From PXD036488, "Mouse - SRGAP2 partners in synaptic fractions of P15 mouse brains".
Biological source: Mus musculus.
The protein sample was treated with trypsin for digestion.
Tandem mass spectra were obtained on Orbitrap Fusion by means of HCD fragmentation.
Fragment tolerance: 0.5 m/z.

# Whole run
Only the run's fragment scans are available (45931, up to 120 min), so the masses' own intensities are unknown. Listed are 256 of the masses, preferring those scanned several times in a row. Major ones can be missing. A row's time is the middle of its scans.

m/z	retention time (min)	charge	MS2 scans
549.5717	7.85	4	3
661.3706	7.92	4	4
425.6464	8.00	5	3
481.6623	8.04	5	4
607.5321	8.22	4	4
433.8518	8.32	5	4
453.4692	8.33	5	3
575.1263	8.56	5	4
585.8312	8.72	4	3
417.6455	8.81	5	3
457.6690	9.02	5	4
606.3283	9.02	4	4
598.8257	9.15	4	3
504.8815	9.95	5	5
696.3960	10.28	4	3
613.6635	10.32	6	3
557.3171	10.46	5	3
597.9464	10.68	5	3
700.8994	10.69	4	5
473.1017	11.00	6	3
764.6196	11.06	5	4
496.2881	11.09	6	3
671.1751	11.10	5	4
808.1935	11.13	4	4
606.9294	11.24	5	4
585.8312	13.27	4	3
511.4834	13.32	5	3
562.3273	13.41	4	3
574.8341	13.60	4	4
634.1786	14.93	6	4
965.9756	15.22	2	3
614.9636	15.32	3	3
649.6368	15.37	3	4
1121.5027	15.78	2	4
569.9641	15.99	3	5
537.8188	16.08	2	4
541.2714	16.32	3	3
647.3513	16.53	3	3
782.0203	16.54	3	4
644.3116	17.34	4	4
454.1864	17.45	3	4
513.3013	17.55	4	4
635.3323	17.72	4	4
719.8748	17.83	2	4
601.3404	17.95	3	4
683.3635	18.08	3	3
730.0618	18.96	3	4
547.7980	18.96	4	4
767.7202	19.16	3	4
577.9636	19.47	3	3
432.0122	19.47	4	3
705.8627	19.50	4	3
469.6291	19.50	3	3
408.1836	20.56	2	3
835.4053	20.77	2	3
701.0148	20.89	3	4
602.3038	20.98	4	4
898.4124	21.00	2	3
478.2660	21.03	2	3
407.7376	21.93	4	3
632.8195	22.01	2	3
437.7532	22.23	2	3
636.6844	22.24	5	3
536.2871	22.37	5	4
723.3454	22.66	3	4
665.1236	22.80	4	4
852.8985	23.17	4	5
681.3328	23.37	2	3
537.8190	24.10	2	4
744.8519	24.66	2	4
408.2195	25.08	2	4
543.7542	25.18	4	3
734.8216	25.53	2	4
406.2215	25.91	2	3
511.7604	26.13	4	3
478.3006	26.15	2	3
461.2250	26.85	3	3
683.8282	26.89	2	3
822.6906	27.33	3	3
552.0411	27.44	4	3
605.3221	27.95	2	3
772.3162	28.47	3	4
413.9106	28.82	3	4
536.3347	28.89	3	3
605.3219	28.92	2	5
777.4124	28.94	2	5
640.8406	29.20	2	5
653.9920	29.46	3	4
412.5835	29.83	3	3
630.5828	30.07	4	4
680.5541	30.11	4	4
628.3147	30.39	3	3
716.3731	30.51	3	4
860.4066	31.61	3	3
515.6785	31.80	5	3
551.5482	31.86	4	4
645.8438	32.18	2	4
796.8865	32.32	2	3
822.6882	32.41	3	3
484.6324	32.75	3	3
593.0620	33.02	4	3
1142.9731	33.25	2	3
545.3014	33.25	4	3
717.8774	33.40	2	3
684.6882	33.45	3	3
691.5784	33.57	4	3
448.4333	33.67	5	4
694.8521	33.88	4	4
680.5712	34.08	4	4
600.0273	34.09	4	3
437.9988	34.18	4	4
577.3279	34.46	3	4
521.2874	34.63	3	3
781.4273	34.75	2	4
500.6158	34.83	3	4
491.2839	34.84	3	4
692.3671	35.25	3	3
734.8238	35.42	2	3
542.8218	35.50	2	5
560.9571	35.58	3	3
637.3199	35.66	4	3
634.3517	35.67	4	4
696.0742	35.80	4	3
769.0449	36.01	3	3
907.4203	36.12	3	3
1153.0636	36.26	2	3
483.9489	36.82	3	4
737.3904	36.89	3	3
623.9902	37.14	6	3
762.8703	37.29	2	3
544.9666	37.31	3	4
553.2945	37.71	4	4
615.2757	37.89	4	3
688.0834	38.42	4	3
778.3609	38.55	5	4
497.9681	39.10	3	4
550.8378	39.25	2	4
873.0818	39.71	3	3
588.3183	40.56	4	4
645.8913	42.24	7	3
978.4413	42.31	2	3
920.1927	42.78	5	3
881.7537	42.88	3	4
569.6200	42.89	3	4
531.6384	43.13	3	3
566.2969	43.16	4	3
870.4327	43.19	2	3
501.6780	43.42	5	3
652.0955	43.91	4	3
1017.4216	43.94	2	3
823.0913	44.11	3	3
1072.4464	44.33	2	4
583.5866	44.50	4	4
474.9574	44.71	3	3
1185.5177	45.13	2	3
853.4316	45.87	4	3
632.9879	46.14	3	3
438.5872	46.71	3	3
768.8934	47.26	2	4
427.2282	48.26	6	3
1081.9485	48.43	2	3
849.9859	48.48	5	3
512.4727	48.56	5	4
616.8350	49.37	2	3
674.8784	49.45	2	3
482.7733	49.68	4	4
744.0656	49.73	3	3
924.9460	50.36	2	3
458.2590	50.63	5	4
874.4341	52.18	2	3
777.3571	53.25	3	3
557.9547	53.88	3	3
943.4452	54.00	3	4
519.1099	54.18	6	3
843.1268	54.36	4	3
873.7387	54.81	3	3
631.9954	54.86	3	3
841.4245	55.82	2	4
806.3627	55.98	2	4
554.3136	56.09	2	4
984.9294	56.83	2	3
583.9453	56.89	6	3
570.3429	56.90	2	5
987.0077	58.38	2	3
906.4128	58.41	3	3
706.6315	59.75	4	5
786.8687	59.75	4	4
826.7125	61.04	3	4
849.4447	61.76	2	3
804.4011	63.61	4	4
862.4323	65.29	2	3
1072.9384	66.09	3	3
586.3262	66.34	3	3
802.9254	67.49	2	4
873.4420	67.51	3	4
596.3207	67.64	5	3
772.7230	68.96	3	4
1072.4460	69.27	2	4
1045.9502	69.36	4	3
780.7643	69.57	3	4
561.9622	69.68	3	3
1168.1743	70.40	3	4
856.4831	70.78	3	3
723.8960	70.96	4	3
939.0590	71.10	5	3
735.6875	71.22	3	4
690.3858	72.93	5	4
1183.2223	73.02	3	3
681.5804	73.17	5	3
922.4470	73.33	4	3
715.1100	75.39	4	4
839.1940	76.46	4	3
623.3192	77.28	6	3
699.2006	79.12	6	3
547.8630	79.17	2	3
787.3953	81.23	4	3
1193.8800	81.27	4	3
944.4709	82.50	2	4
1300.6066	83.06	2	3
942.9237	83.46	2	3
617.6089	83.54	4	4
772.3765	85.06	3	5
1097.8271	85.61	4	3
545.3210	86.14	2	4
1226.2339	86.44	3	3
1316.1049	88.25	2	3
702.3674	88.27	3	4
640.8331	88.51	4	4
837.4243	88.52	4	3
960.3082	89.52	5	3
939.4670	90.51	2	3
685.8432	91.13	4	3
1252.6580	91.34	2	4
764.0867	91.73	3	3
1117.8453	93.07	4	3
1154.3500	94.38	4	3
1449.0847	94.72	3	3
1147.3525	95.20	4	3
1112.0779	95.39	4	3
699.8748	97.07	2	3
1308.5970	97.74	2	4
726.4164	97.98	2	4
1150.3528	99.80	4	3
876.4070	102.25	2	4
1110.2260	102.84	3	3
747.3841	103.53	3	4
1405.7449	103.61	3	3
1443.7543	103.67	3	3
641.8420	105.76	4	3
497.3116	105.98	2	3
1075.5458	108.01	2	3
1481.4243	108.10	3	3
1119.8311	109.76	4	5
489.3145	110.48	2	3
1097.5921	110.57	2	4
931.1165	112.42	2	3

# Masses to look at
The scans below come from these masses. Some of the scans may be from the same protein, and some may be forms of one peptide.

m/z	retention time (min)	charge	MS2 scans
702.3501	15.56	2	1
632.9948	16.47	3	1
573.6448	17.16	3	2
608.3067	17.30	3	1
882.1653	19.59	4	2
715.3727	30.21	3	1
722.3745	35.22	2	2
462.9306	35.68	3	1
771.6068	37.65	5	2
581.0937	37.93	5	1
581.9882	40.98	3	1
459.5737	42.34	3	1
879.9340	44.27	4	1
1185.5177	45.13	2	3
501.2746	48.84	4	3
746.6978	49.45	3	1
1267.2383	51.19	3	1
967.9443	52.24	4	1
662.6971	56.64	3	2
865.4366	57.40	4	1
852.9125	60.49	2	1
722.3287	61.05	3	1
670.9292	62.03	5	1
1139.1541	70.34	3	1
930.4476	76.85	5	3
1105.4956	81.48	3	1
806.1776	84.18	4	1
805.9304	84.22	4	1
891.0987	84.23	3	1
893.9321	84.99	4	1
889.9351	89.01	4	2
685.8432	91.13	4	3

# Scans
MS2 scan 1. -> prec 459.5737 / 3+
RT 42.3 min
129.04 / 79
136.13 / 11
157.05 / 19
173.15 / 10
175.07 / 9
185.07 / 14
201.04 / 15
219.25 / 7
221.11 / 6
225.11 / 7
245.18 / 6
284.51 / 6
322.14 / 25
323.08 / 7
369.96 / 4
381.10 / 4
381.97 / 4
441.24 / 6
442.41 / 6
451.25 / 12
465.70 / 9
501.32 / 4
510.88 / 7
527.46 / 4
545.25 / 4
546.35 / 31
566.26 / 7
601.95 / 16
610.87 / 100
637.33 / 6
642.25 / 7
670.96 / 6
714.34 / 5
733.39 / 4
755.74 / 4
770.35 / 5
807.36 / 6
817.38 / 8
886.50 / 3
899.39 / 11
Fragment assignments: 175.07 = y(1); 546.35 = y(11)++; 610.87 = y(12)++; 157.05 = b(2); 441.24 = b(4); 221.11 = b(4)++; 642.25 = b(7); 322.14 = b(7)++; 566.26 = b(12)++; 129.04 = a(2); 601.95 = b(13)++ or y(12)-H2O++
Best candidate: VGQRGSGLSMSAAR
P(correct): 0.95
Could also be: none close
Source protein: Nuclear receptor corepressor 2 (Ncor2, Q9WU42)

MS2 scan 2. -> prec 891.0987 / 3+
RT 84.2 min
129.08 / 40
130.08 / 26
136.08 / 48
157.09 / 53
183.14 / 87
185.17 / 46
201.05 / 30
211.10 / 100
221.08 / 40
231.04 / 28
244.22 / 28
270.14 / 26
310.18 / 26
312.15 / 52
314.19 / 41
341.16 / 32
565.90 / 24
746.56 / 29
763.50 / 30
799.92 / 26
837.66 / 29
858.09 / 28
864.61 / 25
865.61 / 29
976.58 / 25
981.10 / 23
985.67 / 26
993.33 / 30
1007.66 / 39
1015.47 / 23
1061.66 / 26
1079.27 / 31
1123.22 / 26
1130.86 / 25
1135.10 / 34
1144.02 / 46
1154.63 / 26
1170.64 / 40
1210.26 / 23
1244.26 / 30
Fragment assignments: 244.22 = y(2); 1015.47 = y(9); 865.61 = y(15)++; 1144.02 = y(20)++; 763.50 = y(20)+++; 1244.26 = y(22)++; 185.17 = b(2); 314.19 = b(3); 129.08 = y(1)-H2O; 1061.66 = b(10)-H2O; 746.56 = b(14)-H2O++; 157.09 = a(2); 1079.27 = y(19)++ or b(10)
Best candidate: ALEAELDAQ(+0.98)HLSETFDNIDNLSPK
P(correct): 0.40
Could also be: ALEAELDAQHLSETFDNIDNLSPK with an M+1 precursor (prob. 0.20)
Deamidation and a 13C precursor both add about 1 Da.
Source protein: Adenomatous polyposis coli protein (Apc, Q61315), if the peptide is right

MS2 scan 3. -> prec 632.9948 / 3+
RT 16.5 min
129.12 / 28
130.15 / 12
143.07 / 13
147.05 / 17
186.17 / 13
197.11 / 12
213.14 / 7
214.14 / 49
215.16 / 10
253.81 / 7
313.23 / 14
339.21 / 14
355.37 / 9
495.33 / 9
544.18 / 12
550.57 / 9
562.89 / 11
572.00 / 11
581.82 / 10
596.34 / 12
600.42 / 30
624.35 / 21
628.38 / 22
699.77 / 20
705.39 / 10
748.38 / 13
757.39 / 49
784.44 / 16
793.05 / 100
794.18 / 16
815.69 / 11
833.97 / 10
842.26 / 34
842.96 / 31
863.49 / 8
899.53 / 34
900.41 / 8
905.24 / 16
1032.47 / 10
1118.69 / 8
Fragment assignments: 147.05 = y(1); 699.77 = y(12)++; 757.39 = y(13)++; 793.05 = y(14)++; 842.26 = y(15)++; 899.53 = y(16)++; 214.14 = b(2); 313.23 = b(3); 628.38 = b(6); 129.12 = y(1)-H2O; 624.35 = y(6)-NH3; 748.38 = y(13)-H2O++; 197.11 = b(2)-NH3; 186.17 = a(2); 600.42 = y(16)+++ or a(6)
Best candidate: VNVADEVQRNMGSPRPK
P(correct): 0.99
Could also be: none close
Source protein: Beta-adducin (Add2, Q9QYB8)

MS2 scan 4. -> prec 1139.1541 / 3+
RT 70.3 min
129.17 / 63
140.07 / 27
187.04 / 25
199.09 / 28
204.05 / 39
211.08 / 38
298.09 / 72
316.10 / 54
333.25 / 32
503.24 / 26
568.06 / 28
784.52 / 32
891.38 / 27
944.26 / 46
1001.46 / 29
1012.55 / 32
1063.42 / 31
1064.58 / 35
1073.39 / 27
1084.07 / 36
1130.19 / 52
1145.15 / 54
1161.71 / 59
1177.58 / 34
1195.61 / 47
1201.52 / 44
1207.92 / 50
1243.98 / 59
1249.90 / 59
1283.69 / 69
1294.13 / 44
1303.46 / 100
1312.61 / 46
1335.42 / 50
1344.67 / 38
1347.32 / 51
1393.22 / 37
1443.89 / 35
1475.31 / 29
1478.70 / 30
Fragment assignments: none made
Best candidate: no confident match

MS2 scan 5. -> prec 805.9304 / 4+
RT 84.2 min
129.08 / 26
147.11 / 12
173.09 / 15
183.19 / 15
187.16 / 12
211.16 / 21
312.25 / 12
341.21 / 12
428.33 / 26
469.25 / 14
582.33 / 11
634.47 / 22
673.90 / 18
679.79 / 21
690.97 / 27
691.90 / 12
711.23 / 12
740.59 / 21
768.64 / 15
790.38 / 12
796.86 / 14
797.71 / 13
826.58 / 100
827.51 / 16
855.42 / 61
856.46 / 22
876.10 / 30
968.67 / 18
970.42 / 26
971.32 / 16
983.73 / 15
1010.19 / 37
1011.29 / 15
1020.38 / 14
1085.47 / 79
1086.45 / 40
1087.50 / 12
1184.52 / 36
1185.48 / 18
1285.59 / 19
Fragment assignments: 147.11 = y(1); 855.42 = y(7); 428.33 = y(7)++; 970.42 = y(8); 1085.47 = y(9); 1184.52 = y(10); 1285.59 = y(11); 469.25 = b(4); 582.33 = b(5); 634.47 = b(11)++; 690.97 = b(12)++; 740.59 = b(13)++; 826.58 = b(15)++; 876.10 = b(16)++; 679.79 = b(19)+++; 129.08 = y(1)-H2O; 1010.19 = b(19)-H2O++; 968.67 = b(18)++ or y(18)-H2O++; 856.46 = y(7) 13C; 971.32 = y(8) 13C; 1086.45 = y(9) 13C; 1185.48 = y(10) 13C
Best candidate: KNIILEEGKEILVGDVGQTVDDPYTTFVK
P(correct): 0.99
Could also be: none close
Source protein: Cofilin-1 (Cfl1, P18760)

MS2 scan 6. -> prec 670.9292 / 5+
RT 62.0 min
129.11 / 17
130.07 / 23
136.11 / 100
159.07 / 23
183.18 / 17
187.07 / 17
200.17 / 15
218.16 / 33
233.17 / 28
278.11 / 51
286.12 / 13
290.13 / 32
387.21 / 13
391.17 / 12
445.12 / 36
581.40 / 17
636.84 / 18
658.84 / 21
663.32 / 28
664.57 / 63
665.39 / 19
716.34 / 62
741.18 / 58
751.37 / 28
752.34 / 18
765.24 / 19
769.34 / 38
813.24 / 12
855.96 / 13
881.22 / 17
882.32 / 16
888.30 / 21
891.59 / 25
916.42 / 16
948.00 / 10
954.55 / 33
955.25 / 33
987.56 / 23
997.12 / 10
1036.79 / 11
Fragment assignments: 218.16 = y(2); 581.40 = y(5); 751.37 = y(7); 888.30 = y(8); 445.12 = y(8)++; 813.24 = y(21)+++; 916.42 = y(24)+++; 954.55 = y(25)+++; 987.56 = y(26)+++; 278.11 = b(2); 391.17 = b(3); 129.11 = y(1)-H2O; 130.07 = y(1)-NH3; 200.17 = y(2)-H2O; 136.11 = imm Y; 752.34 = y(7) 13C
Best candidate: YNLVDDGHDLRIPLHNEDAFQHGISFEAK
P(correct): 0.90
Could also be: none close
Source protein: Carboxyl-terminal PDZ ligand of neuronal nitric oxide synthase protein (Nos1ap, Q9D3A8)

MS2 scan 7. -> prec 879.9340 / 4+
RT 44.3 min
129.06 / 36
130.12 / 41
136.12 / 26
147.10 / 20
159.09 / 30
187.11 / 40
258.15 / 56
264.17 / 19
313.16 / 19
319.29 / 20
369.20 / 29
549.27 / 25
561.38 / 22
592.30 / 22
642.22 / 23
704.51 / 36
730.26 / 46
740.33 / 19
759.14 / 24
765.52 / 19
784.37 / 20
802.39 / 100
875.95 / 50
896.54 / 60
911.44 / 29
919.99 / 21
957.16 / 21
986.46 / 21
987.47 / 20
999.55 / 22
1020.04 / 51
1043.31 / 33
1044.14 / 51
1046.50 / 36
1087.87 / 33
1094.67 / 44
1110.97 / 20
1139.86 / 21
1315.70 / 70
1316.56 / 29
Fragment assignments: 369.20 = y(3); 784.37 = y(8); 704.51 = y(14)++; 896.54 = y(18)++; 1094.67 = y(22)++; 730.26 = y(22)+++; 1315.70 = y(26)++; 986.46 = y(29)+++; 1020.04 = y(30)+++; 1110.97 = y(33)+++; 187.11 = b(2); 258.15 = b(3); 561.38 = b(6); 642.22 = b(7)-H2O; 159.09 = a(2); 759.14 = y(23)+++ or b(8); 802.39 = y(24)+++ or y(16)++; 1046.50 = y(21)++ or b(21)-H2O++
Best candidate: GEAMATVVKPEESPAEVTSPVGPEKDPGSAAEPPR
P(correct): 0.90
Could also be: none close
Source protein: SR-related and CTD-associated factor 4 (Scaf4, Q7TSH6)

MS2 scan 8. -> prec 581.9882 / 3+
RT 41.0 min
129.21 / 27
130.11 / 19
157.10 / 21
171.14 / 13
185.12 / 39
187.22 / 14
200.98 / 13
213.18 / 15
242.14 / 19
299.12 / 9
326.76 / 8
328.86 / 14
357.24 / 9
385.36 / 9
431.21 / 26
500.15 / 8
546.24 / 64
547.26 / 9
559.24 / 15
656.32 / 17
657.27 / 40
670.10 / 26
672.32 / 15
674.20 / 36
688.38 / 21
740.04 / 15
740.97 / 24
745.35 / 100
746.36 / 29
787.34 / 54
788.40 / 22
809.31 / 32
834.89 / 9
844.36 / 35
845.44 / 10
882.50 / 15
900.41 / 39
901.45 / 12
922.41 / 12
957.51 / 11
Fragment assignments: 431.21 = y(4); 546.24 = y(5); 674.20 = y(6); 745.35 = y(7); 844.36 = y(8); 957.51 = y(9); 357.24 = b(3); 688.38 = b(6); 787.34 = b(7); 900.41 = b(8); 657.27 = b(12)++; 242.14 = y(2)-H2O; 656.32 = y(6)-H2O; 200.98 = a(2); 559.24 = a(5); 500.15 = b(9)++ or y(14)-H2O+++; 547.26 = y(5) 13C; 746.36 = y(7) 13C; 788.40 = b(7) 13C; 845.44 = y(8) 13C; 901.45 = b(8) 13C
Best candidate: DIKETTVLVAQN(+0.98)GNIK
P(correct): 0.98
Could also be: none close
Source protein: Versican core protein (Vcan, Q62059)

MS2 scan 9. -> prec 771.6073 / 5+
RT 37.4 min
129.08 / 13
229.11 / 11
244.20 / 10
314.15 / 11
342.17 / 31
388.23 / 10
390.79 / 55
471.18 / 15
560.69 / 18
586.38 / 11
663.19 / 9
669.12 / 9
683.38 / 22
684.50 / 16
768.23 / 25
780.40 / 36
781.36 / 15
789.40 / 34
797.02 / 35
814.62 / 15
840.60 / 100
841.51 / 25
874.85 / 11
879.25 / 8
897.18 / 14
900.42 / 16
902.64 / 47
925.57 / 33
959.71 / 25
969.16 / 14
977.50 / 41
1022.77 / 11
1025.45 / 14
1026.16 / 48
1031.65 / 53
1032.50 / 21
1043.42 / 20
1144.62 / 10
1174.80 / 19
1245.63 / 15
Fragment assignments: 388.23 = y(4); 586.38 = y(6); 683.38 = y(7); 780.40 = y(8); 390.79 = y(8)++; 797.02 = y(15)++; 897.18 = y(17)++; 925.57 = y(18)++; 969.16 = y(19)++; 1026.16 = y(20)++; 1174.80 = y(23)++; 977.50 = y(29)+++; 1043.42 = y(31)+++; 229.11 = b(2); 342.17 = b(3); 471.18 = b(4); 789.40 = b(15)++; 902.64 = b(17)++; 959.71 = b(18)++; 1031.65 = b(20)++; 129.08 = y(1)-H2O; 314.15 = a(3); 669.12 = b(12)++ or b(19)+++; 840.60 = y(16)++ or y(25)+++; 768.23 = precursor-H2O^5; 781.36 = y(8) 13C
Best candidate: (+42.01)-GEIEQKPTPASRLGAPENSGISTLERGQKPPPTPSGK
P(correct): 0.99
Could also be: none close
Source protein: FERM, ARHGEF and pleckstrin domain-containing protein 1 (Farp1, F8VPU2)

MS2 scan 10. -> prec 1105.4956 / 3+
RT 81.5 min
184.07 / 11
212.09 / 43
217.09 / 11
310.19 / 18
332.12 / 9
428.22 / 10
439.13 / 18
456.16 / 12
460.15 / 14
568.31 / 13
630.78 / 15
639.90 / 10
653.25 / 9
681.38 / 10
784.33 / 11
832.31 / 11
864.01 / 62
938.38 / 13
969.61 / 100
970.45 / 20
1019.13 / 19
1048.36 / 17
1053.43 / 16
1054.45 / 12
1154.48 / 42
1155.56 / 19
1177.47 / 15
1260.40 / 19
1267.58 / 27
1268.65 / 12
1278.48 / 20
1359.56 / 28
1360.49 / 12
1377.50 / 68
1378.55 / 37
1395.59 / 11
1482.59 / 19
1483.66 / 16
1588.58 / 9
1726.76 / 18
Fragment assignments: 310.19 = y(2); 439.13 = y(3); 568.31 = y(4); 681.38 = y(5); 938.38 = y(7); 1053.43 = y(8); 1154.48 = y(9); 1267.58 = y(10); 1395.59 = y(11); 1482.59 = y(12); 1726.76 = y(14); 864.01 = y(14)++; 969.61 = y(16)++; 1019.13 = y(17)++; 460.15 = b(5); 832.31 = b(8); 1048.36 = b(10); 1177.47 = b(11); 1278.48 = b(12); 639.90 = b(12)++; 1377.50 = b(13); 1588.58 = b(15); 1260.40 = b(12)-H2O; 1359.56 = b(13)-H2O; 1054.45 = y(8) 13C; 1155.56 = y(9) 13C; 1268.65 = y(10) 13C; 1378.55 = b(13) 13C; 1483.66 = y(12) 13C
Best candidate: GDADTKDESEETVPNPFSQLTDQELEEYK
P(correct): 0.99
Could also be: none close
Source protein: Beta-adducin (Add2, Q9QYB8)

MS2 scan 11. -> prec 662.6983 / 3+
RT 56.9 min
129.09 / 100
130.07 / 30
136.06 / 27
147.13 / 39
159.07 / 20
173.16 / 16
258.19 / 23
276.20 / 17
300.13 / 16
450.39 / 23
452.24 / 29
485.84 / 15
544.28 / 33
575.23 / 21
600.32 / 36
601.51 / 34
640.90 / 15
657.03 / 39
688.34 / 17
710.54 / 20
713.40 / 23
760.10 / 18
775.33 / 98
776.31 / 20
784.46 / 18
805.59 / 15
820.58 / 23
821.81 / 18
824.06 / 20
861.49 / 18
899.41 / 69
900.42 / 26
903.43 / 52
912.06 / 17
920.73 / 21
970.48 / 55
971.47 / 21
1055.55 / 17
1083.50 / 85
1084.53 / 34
Fragment assignments: 147.13 = y(1); 276.20 = y(2); 575.23 = y(5); 688.34 = y(6); 775.33 = y(7); 903.43 = y(8); 452.24 = y(8)++; 544.28 = y(10)++; 600.32 = b(5); 713.40 = b(6); 784.46 = b(7); 899.41 = b(8); 450.39 = b(8)++; 970.48 = b(9); 485.84 = b(9)++; 1083.50 = b(10); 820.58 = b(15)++; 920.73 = b(17)++; 258.19 = y(2)-H2O; 640.90 = b(12)-H2O++; 129.09 = y(1)-H2O or b(2)++; 657.03 = precursor-H2O+++; 776.31 = y(7) 13C; 900.42 = b(8) 13C; 971.47 = b(9) 13C; 1084.53 = b(10) 13C
Best candidate: VRMNVLADALKSINNAEK
P(correct): 0.99
Could also be: none close
Source protein: Small ribosomal subunit protein uS8 (Rps15a, P62245)

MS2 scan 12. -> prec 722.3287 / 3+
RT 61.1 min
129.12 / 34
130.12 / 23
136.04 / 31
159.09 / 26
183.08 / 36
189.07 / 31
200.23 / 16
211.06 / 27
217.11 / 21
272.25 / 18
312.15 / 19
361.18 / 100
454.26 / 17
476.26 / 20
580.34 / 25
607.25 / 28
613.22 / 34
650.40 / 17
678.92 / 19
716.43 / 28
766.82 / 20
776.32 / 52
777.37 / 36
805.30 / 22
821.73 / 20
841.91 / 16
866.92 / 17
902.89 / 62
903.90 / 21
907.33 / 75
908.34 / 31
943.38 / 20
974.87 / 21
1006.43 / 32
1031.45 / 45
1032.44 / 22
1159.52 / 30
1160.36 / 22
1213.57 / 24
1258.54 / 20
Fragment assignments: 361.18 = y(2); 476.26 = y(3); 613.22 = y(4); 776.32 = y(5); 907.33 = y(6); 454.26 = y(6)++; 1006.43 = y(7); 866.92 = y(13)++; 974.87 = y(15)++; 650.40 = y(15)+++; 217.11 = b(2); 1031.45 = b(9); 1159.52 = b(10); 580.34 = b(10)++; 1258.54 = b(11); 902.89 = b(15)++; 189.07 = a(2); 716.43 = precursor-H2O+++; 136.04 = imm Y; 159.09 = imm W; 908.34 = y(6) 13C; 1032.44 = b(9) 13C; 1160.36 = b(10) 13C
Best candidate: SEDTAREIEQVMYHDWR
P(correct): 0.99
Could also be: none close
Source protein: Small ribosomal subunit protein mS34 (Mrps34, Q9JIK9)

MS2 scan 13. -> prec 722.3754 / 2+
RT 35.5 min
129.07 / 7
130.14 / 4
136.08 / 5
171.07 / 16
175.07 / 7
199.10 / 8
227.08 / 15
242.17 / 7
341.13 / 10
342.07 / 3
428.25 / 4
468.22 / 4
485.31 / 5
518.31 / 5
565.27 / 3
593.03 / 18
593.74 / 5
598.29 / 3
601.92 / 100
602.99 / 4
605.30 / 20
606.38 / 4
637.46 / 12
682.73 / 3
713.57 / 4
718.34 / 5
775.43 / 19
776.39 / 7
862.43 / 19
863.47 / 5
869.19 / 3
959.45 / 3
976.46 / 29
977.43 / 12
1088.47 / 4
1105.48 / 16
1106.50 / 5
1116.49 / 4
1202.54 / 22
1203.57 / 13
Fragment assignments: 175.07 = y(1); 518.31 = y(4); 605.30 = y(5); 718.34 = y(6); 775.43 = y(7); 862.43 = y(8); 976.46 = y(9); 1105.48 = y(10); 1202.54 = y(11); 601.92 = y(11)++; 637.46 = y(12)++; 171.07 = b(2); 242.17 = b(3); 468.22 = b(5); 959.45 = y(9)-NH3; 1088.47 = y(10)-NH3; 593.03 = y(11)-H2O++; 565.27 = b(6)-NH3; 713.57 = precursor-H2O++; 606.38 = y(5) 13C; 776.39 = y(7) 13C; 863.47 = y(8) 13C; 977.43 = y(9) 13C; 1106.50 = y(10) 13C; 1203.57 = y(11) 13C
Best candidate: LGAPENSGISTLER
P(correct): 0.99
Could also be: none close
Source protein: FERM, ARHGEF and pleckstrin domain-containing protein 1 (Farp1, F8VPU2)

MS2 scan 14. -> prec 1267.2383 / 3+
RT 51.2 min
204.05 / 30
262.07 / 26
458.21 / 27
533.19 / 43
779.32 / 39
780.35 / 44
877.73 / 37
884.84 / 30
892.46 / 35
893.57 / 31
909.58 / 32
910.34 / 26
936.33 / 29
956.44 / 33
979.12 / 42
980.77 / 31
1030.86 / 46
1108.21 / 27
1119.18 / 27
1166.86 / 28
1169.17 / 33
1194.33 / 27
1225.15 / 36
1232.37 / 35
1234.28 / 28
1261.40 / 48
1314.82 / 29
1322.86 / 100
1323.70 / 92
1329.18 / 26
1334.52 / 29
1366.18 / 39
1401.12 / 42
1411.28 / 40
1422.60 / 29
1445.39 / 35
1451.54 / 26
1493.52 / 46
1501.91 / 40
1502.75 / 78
Fragment assignments: 262.07 = y(2); 533.19 = y(5); 892.46 = y(8); 979.12 = y(9); 1108.21 = y(10); 1422.60 = y(13); 1493.52 = y(14); 1322.86 = y(25)++; 1445.39 = y(28)++; 1501.91 = y(29)++; 458.21 = b(5); 1225.15 = b(25)++; 1411.28 = b(28)++; 1334.52 = y(12)-NH3; 779.32 = y(22)+++ or b(8)-H2O; 1261.40 = precursor-H2O+++
Best candidate: SN(+0.98)GPTPELLASSPPDNKSPDEATAADQESEDDLSASR
P(correct): 0.85
Could also be: none close
Source protein: FERM, ARHGEF and pleckstrin domain-containing protein 1 (Farp1, F8VPU2)

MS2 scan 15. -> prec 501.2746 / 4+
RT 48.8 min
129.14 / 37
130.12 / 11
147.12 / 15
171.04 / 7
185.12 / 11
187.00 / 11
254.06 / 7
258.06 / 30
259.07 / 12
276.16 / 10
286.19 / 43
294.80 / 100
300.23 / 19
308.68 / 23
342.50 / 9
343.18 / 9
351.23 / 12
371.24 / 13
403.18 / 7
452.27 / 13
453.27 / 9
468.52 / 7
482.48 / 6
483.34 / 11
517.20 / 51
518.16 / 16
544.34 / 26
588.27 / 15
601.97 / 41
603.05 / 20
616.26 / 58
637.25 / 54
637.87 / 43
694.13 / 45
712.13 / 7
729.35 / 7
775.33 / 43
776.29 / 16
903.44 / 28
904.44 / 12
Against scan 11, the neutral mass is about 16.00 Da heavier. Shared peaks include scan 11's y(1), y(2), y(7), y(8), y(8)++ and y(10)++. Moved by the same mass: that scan's b(5) to 616.26, b(6) to 729.35.
Fragment assignments: 147.12 = y(1); 276.16 = y(2); 775.33 = y(7); 903.44 = y(8); 452.27 = y(8)++; 544.34 = y(10)++; 601.97 = y(11)++; 637.25 = y(12)++; 694.13 = y(13)++; 403.18 = b(3); 517.20 = b(4); 616.26 = b(5); 308.68 = b(5)++; 729.35 = b(6); 258.06 = y(2)-H2O; 588.27 = a(5); 518.16 = b(4) 13C; 776.29 = y(7) 13C; 904.44 = y(8) 13C
Best candidate: VRM(+15.99)NVLADALKSINNAEK
P(correct): 0.99
Could also be: none close
Source protein: Small ribosomal subunit protein uS8 (Rps15a, P62245)

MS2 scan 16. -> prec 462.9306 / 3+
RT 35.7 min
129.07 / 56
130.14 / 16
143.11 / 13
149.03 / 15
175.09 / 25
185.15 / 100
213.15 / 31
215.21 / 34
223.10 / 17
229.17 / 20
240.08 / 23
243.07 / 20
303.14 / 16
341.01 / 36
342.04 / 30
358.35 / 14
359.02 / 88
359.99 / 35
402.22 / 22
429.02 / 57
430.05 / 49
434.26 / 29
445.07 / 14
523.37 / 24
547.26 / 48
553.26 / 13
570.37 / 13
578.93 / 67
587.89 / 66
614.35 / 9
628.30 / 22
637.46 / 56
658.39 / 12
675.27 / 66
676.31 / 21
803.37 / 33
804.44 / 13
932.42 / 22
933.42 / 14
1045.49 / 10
Fragment assignments: 175.09 = y(1); 303.14 = y(2); 434.26 = y(3); 547.26 = y(4); 675.27 = y(5); 803.37 = y(6); 402.22 = y(6)++; 932.42 = y(7); 1045.49 = y(8); 523.37 = y(8)++; 587.89 = y(9)++; 637.46 = y(10)++; 213.15 = b(2); 628.30 = y(10)-H2O++; 185.15 = a(2); 676.31 = y(5) 13C; 804.44 = y(6) 13C; 933.42 = y(7) 13C
Best candidate: IVELEKQLMQR
P(correct): 0.99
Could also be: none close
Source protein: Formin-like protein 2 (Fmnl2, A2APV2)

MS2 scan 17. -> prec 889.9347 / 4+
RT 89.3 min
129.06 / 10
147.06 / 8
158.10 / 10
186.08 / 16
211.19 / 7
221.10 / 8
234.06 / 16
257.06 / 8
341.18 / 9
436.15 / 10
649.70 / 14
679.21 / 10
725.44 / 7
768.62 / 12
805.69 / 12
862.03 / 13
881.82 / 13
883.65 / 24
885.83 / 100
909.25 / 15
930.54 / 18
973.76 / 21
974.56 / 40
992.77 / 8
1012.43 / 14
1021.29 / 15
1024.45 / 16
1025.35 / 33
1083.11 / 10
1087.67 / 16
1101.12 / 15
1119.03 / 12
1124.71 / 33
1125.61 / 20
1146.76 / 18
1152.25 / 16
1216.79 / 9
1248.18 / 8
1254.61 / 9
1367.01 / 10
Fragment assignments: 147.06 = y(1); 234.06 = y(2); 436.15 = y(4); 679.21 = y(6); 909.25 = y(8); 1024.45 = y(9); 862.03 = y(15)++; 930.54 = y(16)++; 973.76 = y(17)++; 649.70 = y(17)+++; 1087.67 = y(19)++; 725.44 = y(19)+++; 768.62 = y(20)+++; 1216.79 = y(21)++; 1101.12 = y(28)+++; 1124.71 = y(29)+++; 186.08 = b(2); 257.06 = b(3); 1012.43 = b(9); 1254.61 = b(11); 974.56 = b(17)++; 1146.76 = b(20)++; 158.10 = a(2); 129.06 = y(1)-H2O or b(3)++; 883.65 = b(23)+++ or b(8); 1152.25 = y(20)++ or y(10)
Best candidate: NAALERVEELEENISHLSEKLQDTENEAMSK
P(correct): 0.99
Could also be: none close
Source protein: Formin-like protein 2 (Fmnl2, A2APV2)

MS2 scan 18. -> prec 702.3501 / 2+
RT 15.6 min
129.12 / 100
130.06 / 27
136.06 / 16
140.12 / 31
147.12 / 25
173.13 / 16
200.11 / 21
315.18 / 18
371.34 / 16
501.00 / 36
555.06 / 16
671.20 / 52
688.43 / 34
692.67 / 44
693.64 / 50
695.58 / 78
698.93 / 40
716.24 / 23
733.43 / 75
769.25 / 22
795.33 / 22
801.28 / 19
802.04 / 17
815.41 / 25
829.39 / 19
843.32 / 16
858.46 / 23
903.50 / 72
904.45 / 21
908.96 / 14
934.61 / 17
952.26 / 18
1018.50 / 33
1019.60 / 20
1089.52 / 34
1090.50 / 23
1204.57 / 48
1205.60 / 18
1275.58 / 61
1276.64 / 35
Fragment assignments: 733.43 = y(6); 903.50 = y(8); 1018.50 = y(9); 1089.52 = y(10); 1204.57 = y(11); 1275.58 = y(12); 200.11 = b(2); 315.18 = b(3); 671.20 = b(7); 716.24 = y(6)-NH3; 829.39 = y(7)-NH3; 693.64 = precursor-H2O++; 904.45 = y(8) 13C; 1019.60 = y(9) 13C; 1090.50 = y(10) 13C; 1205.60 = y(11) 13C; 1276.64 = y(12) 13C
Best candidate: KADADGIPRGFQE
P(correct): 0.98
Could also be: none close
Source protein: Mitochondrial translation release factor in rescue (Mtrfr, Q80VP5)

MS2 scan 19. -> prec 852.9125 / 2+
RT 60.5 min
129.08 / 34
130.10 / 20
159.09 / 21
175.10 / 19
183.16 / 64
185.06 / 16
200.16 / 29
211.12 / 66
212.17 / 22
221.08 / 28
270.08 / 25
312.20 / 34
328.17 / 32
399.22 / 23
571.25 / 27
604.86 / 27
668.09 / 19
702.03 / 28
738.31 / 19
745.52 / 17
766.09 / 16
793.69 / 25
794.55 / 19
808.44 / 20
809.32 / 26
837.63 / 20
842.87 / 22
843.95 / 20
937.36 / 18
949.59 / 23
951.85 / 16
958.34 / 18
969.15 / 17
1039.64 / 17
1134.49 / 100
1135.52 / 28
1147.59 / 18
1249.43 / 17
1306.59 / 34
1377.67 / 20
Fragment assignments: 175.10 = y(1); 738.31 = y(6); 809.32 = y(7); 1134.49 = y(10); 1306.59 = y(12); 1377.67 = y(13); 200.16 = b(2); 328.17 = b(3); 399.22 = b(4); 571.25 = b(6); 808.44 = y(15)-H2O++; 183.16 = b(2)-NH3; 1135.52 = y(10) 13C
Best candidate: AQQAGDPDLAAYLESR
P(correct): 0.99
Could also be: none close
Source protein: Diacylglycerol kinase iota (Dgki, D3YWQ0)

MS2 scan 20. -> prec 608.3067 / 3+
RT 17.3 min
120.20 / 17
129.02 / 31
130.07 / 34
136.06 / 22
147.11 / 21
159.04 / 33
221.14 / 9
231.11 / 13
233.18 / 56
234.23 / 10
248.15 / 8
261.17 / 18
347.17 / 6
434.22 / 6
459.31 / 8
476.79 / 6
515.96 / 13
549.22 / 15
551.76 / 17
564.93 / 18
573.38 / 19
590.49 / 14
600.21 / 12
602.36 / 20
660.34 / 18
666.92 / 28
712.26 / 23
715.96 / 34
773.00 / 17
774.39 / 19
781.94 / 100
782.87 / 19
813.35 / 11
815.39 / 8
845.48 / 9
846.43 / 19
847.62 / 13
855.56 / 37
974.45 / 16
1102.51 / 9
Fragment assignments: 147.11 = y(1); 347.17 = y(3); 660.34 = y(6); 774.39 = y(7); 845.48 = y(8); 974.45 = y(9); 1102.51 = y(10); 551.76 = y(10)++; 666.92 = y(12)++; 781.94 = y(14)++; 855.56 = y(15)++; 261.17 = b(2); 129.02 = y(1)-H2O; 130.07 = y(1)-NH3; 459.31 = y(4)-NH3; 773.00 = y(14)-H2O++; 846.43 = y(15)-H2O++; 233.18 = a(2); 573.38 = y(5) or b(10)-H2O++; 602.36 = precursor-H2O+++; 120.20 = imm F
Best candidate: LFTETEKEANSPESLK
P(correct): 0.99
Could also be: none close
Source protein: Synaptotagmin-4 (Syt4, P40749)

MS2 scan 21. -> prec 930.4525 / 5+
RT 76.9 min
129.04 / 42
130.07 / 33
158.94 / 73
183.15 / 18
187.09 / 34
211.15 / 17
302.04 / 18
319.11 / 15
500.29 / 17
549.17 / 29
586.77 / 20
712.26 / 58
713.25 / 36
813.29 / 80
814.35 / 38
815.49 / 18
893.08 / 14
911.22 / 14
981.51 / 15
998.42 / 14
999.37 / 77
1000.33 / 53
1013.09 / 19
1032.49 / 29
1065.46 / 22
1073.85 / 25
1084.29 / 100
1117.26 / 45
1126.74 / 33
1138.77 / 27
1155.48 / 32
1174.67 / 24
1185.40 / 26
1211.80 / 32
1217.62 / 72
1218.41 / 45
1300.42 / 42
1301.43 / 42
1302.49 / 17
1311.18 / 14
Fragment assignments: none made
Best candidate: unidentified

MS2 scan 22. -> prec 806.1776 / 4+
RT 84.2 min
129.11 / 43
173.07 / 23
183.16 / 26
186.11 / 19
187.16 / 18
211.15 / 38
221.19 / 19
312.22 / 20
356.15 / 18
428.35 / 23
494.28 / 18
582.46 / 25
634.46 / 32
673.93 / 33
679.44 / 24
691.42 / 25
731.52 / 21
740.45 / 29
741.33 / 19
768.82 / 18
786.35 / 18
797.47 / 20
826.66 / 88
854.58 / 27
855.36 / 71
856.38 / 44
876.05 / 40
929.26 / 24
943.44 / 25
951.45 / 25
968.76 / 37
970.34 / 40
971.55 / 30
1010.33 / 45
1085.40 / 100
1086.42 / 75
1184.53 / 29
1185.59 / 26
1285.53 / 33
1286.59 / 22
Fragment assignments: 494.28 = y(4); 855.36 = y(7); 428.35 = y(7)++; 970.34 = y(8); 1085.40 = y(9); 1184.53 = y(10); 1285.53 = y(11); 786.35 = y(14)++; 356.15 = b(3); 582.46 = b(5); 634.46 = b(11)++; 740.45 = b(13)++; 768.82 = b(14)++; 826.66 = b(15)++; 876.05 = b(16)++; 968.76 = b(18)++; 129.11 = y(1)-H2O; 731.52 = b(13)-H2O++; 856.38 = y(7) 13C; 1086.42 = y(9) 13C; 1185.59 = y(10) 13C; 1286.59 = y(11) 13C
Best candidate: KNIILEEGKEILVGDVGQ(+0.98)TVDDPYTTFVK
P(correct): 0.40
Could also be: KNIILEEGKEILVGDVGQTVDDPYTTFVK with an M+1 precursor (prob. 0.35)
Deamidation and a 13C precursor both add about 1 Da.
Source protein: Cofilin-1 (Cfl1, P18760), if the peptide is right

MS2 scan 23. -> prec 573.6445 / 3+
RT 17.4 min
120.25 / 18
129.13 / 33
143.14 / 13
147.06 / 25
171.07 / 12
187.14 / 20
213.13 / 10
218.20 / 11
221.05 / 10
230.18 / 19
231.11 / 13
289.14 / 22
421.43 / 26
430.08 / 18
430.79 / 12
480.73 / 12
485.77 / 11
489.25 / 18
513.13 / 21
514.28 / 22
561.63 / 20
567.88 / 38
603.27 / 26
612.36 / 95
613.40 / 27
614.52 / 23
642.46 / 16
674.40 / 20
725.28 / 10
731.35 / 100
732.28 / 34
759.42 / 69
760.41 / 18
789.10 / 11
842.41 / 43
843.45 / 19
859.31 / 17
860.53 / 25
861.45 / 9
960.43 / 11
Fragment assignments: 147.06 = y(1); 218.20 = y(2); 859.31 = y(7); 960.43 = y(8); 759.42 = b(6); 860.53 = b(7); 129.13 = y(1)-H2O; 612.36 = b(5)-H2O; 489.25 = a(4); 731.35 = a(6); 480.73 = y(8)++ or b(8)++; 842.41 = b(7)-H2O or y(7)-NH3; 567.88 = precursor-H2O+++; 613.40 = b(5)-H2O 13C; 861.45 = b(7) 13C
Best candidate: LHHELETVEEKRAK
P(correct): 0.90
Could also be: none close
Source protein: Microtubule cross-linking factor 1 (Mtcl1, Q3UHU5)

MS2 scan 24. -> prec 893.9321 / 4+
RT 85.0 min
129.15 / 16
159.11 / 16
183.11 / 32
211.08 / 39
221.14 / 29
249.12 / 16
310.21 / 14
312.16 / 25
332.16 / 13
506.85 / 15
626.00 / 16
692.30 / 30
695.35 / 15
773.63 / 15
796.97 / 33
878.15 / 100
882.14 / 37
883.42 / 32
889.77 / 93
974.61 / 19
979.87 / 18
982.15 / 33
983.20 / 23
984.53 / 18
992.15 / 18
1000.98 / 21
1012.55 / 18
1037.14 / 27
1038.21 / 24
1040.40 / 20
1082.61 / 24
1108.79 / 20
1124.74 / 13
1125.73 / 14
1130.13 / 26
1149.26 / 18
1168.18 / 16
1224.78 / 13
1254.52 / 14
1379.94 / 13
Against scan 17, this peptide measures about 15.99 Da heavier. The peaks in common include scan 17's b(9), b(11) and b(17)++. Shifted by that mass, divided by the ion's charge: that scan's y(6) to 695.35, y(9) to 1040.40, y(17)++ to 982.15, y(21)++ to 1224.78, y(29)+++ to 1130.13.
Fragment assignments: 695.35 = y(6); 1040.40 = y(9); 626.00 = y(16)+++; 982.15 = y(17)++; 1224.78 = y(21)++; 1130.13 = y(29)+++; 883.42 = b(8); 1012.55 = b(9); 506.85 = b(9)++; 1125.73 = b(10); 1254.52 = b(11); 692.30 = b(12)++; 974.61 = b(17)++; 1082.61 = b(19)++; 984.53 = a(9); 129.15 = y(1)-H2O or b(3)++; 889.77 = precursor-H2O++++
Best candidate: NAALERVEELEENISHLSEKLQDTENEAM(+15.99)SK
P(correct): 0.90
Could also be: none close
Source protein: Formin-like protein 2 (Fmnl2, A2APV2)

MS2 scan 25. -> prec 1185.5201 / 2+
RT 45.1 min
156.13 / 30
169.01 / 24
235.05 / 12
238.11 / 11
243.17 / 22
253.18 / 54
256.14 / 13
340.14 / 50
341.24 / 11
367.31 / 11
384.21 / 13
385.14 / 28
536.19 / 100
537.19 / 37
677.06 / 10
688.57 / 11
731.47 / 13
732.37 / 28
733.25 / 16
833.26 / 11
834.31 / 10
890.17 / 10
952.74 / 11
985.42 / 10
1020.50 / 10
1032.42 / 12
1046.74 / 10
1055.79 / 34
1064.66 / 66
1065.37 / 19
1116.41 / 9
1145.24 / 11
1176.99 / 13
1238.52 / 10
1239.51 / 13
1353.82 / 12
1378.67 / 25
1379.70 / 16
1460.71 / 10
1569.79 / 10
Fragment assignments: 156.13 = y(1); 253.18 = y(2); 340.14 = y(3); 536.19 = y(5); 732.37 = y(7); 1238.52 = y(11); 1569.79 = y(14); 1064.66 = y(20)++; 243.17 = b(2); 235.05 = y(2)-H2O; 537.19 = y(5) 13C; 733.25 = y(7) 13C
Best candidate: LEPASESSDTDEEM(+15.99)TPVPVSPH
P(correct): 0.90
Could also be: none close
Source protein: Translation machinery-associated protein 16 (Tma16, Q9CR02)

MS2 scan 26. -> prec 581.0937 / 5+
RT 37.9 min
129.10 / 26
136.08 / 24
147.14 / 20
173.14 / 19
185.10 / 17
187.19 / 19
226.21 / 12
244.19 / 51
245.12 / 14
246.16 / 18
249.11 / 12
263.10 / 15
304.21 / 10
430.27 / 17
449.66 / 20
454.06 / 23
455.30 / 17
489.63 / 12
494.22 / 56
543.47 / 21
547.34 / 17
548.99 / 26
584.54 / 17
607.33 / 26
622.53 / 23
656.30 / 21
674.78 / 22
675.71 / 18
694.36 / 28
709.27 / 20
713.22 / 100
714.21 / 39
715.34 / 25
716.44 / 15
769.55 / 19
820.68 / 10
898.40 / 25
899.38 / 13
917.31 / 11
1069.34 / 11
Fragment assignments: 147.14 = y(1); 246.16 = y(2); 494.22 = y(4); 607.33 = y(5); 304.21 = y(5)++; 694.36 = y(6); 584.54 = b(16)+++; 674.78 = b(19)+++; 1069.34 = b(20)++; 713.22 = b(20)+++; 129.10 = y(1)-H2O; 136.08 = imm Y
Best candidate: IGQDYKGRVSVPTHPDDVGDASLTM(+15.99)VK
P(correct): 0.90
Could also be: none close
Source protein: Versican core protein (Vcan, Q62059)

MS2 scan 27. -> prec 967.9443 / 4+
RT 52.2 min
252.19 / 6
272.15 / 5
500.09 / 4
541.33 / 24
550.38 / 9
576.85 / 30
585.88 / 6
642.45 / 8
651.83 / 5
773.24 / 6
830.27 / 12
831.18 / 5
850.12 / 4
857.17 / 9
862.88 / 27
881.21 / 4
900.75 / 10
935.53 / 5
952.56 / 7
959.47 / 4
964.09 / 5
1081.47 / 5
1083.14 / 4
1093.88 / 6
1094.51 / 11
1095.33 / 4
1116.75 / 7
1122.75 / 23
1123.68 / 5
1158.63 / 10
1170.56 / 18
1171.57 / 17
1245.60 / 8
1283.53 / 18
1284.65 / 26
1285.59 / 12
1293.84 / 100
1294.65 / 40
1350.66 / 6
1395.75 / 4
Fragment assignments: 1395.75 = y(12); 1122.75 = y(21)++; 1293.84 = y(25)++; 862.88 = y(25)+++; 900.75 = y(26)+++; 272.15 = b(2); 773.24 = b(6); 830.27 = b(7); 550.38 = b(10)++; 1170.56 = b(11); 585.88 = b(11)++; 1283.53 = b(12); 642.45 = b(12)++; 935.53 = y(8)-H2O; 1284.65 = y(25)-H2O++; 1081.47 = b(10)-H2O; 541.33 = b(10)-H2O++; 576.85 = b(11)-H2O++; 831.18 = b(7) 13C
Best candidate: DRWDEAGPATALPSSAGPGQGHEADGQWATSEFREGK
P(correct): 0.90
Could also be: none close
Source protein: Death-inducer obliterator 1 (Dido1, Q8C9B9)

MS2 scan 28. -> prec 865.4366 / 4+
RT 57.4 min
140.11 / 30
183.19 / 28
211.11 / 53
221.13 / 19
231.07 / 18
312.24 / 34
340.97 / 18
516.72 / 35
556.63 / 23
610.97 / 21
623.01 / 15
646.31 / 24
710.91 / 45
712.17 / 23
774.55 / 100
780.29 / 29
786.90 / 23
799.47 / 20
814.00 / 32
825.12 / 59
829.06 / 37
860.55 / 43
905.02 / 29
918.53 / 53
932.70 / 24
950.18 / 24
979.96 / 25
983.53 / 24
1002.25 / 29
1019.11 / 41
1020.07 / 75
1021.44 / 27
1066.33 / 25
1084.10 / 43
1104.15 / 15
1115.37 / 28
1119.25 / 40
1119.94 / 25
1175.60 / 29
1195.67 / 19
Fragment assignments: 556.63 = y(11)++; 774.55 = y(15)++; 825.12 = y(16)++; 1019.11 = y(20)++; 1119.25 = y(22)++; 1175.60 = y(23)++; 1020.07 = y(30)+++; 610.97 = b(11)++; 646.31 = b(12)++; 710.91 = b(13)++; 905.02 = b(17)++; 860.55 = precursor-H2O++++
Best candidate: DFHGELALHSLAESDGETPPIEGPGATRQVAVR with an M+2 precursor
P(correct): 0.90
Could also be: none close
Source protein: Microtubule-associated serine/threonine-protein kinase 1 (Mast1, Q9R1L5)

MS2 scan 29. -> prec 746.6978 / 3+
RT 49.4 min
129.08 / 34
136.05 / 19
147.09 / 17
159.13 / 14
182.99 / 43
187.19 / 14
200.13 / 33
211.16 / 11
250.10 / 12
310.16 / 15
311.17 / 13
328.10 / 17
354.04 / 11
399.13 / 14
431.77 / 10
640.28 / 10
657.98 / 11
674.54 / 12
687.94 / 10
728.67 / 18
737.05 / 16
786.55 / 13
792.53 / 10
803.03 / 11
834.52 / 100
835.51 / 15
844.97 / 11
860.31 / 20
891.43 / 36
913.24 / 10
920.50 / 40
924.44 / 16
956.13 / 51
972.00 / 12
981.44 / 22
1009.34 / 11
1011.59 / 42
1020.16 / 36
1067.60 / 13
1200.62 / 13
Relative to scan 19, the neutral mass is about 533.26 Da heavier. Shared peaks include scan 19's b(2), b(3) and b(4).
Fragment assignments: 147.09 = y(1); 310.16 = y(2); 924.44 = y(7); 1200.62 = y(9); 728.67 = y(12)++; 834.52 = y(14)++; 920.50 = y(16)++; 956.13 = y(17)++; 1020.16 = y(18)++; 200.13 = b(2); 328.10 = b(3); 399.13 = b(4); 657.98 = b(13)++; 129.08 = y(1)-H2O; 182.99 = b(2)-NH3; 640.28 = a(7); 136.05 = imm Y
Best candidate: AQQAGDPDLAAYLESRQNYK
P(correct): 0.90
Could also be: none close
Source protein: Diacylglycerol kinase iota (Dgki, D3YWQ0)

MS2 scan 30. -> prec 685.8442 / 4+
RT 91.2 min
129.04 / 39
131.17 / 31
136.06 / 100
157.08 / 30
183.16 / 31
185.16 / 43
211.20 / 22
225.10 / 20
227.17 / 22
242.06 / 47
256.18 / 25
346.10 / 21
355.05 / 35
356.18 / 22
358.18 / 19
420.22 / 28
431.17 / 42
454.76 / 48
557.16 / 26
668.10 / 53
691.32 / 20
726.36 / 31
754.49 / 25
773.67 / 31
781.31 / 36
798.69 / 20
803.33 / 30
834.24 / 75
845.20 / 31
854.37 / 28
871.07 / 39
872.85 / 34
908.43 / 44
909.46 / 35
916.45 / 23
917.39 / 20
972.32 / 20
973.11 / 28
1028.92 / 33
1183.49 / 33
Fragment assignments: 358.18 = y(3); 691.32 = y(6); 346.10 = y(6)++; 854.37 = y(7); 872.85 = y(15)++; 972.32 = y(17)++; 1028.92 = y(18)++; 242.06 = b(2); 557.16 = b(5); 1183.49 = b(11); 129.04 = y(1)-H2O; 227.17 = y(2)-NH3; 225.10 = b(2)-NH3; 781.31 = b(14)++ or b(7)-NH3; 136.06 = imm Y
Best candidate: LQEDAKIAQDAFDDVVKYFGENPK
P(correct): 0.90
Could also be: none close
Source protein: Formin-like protein 2 (Fmnl2, A2APV2)

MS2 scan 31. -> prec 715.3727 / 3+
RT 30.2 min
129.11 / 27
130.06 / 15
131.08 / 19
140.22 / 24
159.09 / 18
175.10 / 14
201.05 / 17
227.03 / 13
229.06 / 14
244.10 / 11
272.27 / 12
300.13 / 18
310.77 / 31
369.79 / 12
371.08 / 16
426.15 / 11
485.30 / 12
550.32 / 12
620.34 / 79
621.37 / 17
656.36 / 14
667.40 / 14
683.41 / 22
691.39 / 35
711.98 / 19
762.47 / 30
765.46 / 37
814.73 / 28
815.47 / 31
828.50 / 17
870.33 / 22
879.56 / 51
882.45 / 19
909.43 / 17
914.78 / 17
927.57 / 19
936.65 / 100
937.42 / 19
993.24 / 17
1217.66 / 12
Fragment assignments: 175.10 = y(1); 426.15 = y(4); 620.34 = y(6); 310.77 = y(6)++; 691.39 = y(7); 762.47 = y(8); 1217.66 = y(13); 229.06 = b(2); 300.13 = b(3); 371.08 = b(4); 927.57 = b(10); 656.36 = b(14)++; 936.65 = b(21)++; 815.47 = y(9)-H2O; 909.43 = b(10)-H2O; 201.05 = a(2); 485.30 = a(6); 272.27 = y(2) or a(3); 621.37 = y(6) 13C
Best candidate: DLAAAAAQKSPSAEAAAPPPGPR
P(correct): 0.99
Could also be: none close
Source protein: G protein-regulated inducer of neurite outgrowth 1 (Gprin1, Q3UNH4)

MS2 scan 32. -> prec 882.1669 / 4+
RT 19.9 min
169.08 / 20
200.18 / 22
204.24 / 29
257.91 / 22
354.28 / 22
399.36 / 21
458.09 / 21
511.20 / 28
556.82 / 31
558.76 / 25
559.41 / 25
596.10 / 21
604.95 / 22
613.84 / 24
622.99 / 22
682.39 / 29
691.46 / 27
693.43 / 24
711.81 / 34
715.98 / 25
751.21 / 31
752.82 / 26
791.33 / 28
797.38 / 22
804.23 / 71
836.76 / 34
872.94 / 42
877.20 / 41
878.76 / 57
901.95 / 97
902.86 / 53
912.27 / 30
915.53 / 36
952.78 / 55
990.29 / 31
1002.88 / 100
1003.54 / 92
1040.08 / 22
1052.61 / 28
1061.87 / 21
Fragment assignments: 693.43 = y(6); 901.95 = y(17)++; 952.78 = y(18)++; 1002.88 = y(19)++; 1052.61 = y(20)++; 200.18 = b(2); 458.09 = b(4); 559.41 = b(5); 912.27 = b(8)
Best candidate: AQEETPQQPEAAAAVTTPVTPAGHSHPETNSN(+0.98)EK
P(correct): 0.40
Could also be: AQEETPQQPEAAAAVTTPVTPAGHSHPETN(+0.98)SNEK (prob. 0.40)
Too few site-determining ions to place the modification firmly.
Source protein: Band 4.1-like protein 1 (Epb41l1, Q9Z2H5), if the peptide is right

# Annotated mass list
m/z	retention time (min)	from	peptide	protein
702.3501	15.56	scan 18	KADADGIPRGFQE	Mtrfr
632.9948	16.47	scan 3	VNVADEVQRNMGSPRPK	Add2
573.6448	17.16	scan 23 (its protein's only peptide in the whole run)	LHHELETVEEKRAK	Mtcl1 (rests on one peptide)
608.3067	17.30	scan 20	LFTETEKEANSPESLK	Syt4
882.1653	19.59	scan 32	AQEETPQQPEAAAAVTTPVTPAGHSHPETNSN(+0.98)EK (only a guess)	Epb41l1, if the peptide is right
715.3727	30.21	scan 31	DLAAAAAQKSPSAEAAAPPPGPR	Gprin1
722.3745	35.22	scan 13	LGAPENSGISTLER	Farp1
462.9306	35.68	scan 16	IVELEKQLMQR	Fmnl2
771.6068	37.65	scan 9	(+42.01)-GEIEQKPTPASRLGAPENSGISTLERGQKPPPTPSGK	Farp1
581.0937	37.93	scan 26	IGQDYKGRVSVPTHPDDVGDASLTM(+15.99)VK	Vcan
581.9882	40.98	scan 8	DIKETTVLVAQN(+0.98)GNIK	Vcan
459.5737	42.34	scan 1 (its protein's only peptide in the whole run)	VGQRGSGLSMSAAR	Ncor2 (rests on one peptide)
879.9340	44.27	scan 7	GEAMATVVKPEESPAEVTSPVGPEKDPGSAAEPPR	Scaf4
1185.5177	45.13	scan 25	LEPASESSDTDEEM(+15.99)TPVPVSPH	Tma16
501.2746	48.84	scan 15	VRM(+15.99)NVLADALKSINNAEK	Rps15a
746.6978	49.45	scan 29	AQQAGDPDLAAYLESRQNYK	Dgki
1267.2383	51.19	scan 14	SN(+0.98)GPTPELLASSPPDNKSPDEATAADQESEDDLSASR	Farp1
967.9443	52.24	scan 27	DRWDEAGPATALPSSAGPGQGHEADGQWATSEFREGK	Dido1
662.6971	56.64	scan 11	VRMNVLADALKSINNAEK	Rps15a
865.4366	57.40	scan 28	DFHGELALHSLAESDGETPPIEGPGATRQVAVR with an M+2 precursor	Mast1
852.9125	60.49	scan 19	AQQAGDPDLAAYLESR	Dgki
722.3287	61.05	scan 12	SEDTAREIEQVMYHDWR	Mrps34
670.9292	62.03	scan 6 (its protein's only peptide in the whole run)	YNLVDDGHDLRIPLHNEDAFQHGISFEAK	Nos1ap (rests on one peptide)
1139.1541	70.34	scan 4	unassigned	-
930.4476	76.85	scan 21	unassigned	-
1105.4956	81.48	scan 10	GDADTKDESEETVPNPFSQLTDQELEEYK	Add2
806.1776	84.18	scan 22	KNIILEEGKEILVGDVGQ(+0.98)TVDDPYTTFVK (only a guess)	Cfl1, if the peptide is right
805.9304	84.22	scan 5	KNIILEEGKEILVGDVGQTVDDPYTTFVK	Cfl1
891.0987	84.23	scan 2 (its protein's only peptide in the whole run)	ALEAELDAQ(+0.98)HLSETFDNIDNLSPK (only a guess)	Apc, if the peptide is right (rests on one peptide)
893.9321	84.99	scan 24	NAALERVEELEENISHLSEKLQDTENEAM(+15.99)SK	Fmnl2
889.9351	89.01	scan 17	NAALERVEELEENISHLSEKLQDTENEAMSK	Fmnl2
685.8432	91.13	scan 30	LQEDAKIAQDAFDDVVKYFGENPK	Fmnl2

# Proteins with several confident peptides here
- Scans 3 and 10: 2 peptides of Beta-adducin (Add2, Q9QYB8). These scans cover residues 443-459 and 541-569 of its 725 residues.
- Scans 8 and 26: 2 peptides of Versican core protein (Vcan, Q62059). These scans cover residues 77-119 of its 3357 residues.
- Scans 9, 13 and 14: 3 peptides of FERM, ARHGEF and pleckstrin domain-containing protein 1 (Farp1, F8VPU2). These scans cover residues 2-38 and 864-900 of its 1048 residues.
- Scans 16, 17, 24 and 30: 3 peptides of Formin-like protein 2 (Fmnl2, A2APV2). These scans cover residues 389-430 and 939-962 of its 1086 residues.
- Scans 19 and 29: 2 peptides of Diacylglycerol kinase iota (Dgki, D3YWQ0). These scans cover residues 1020-1039 of its 1050 residues.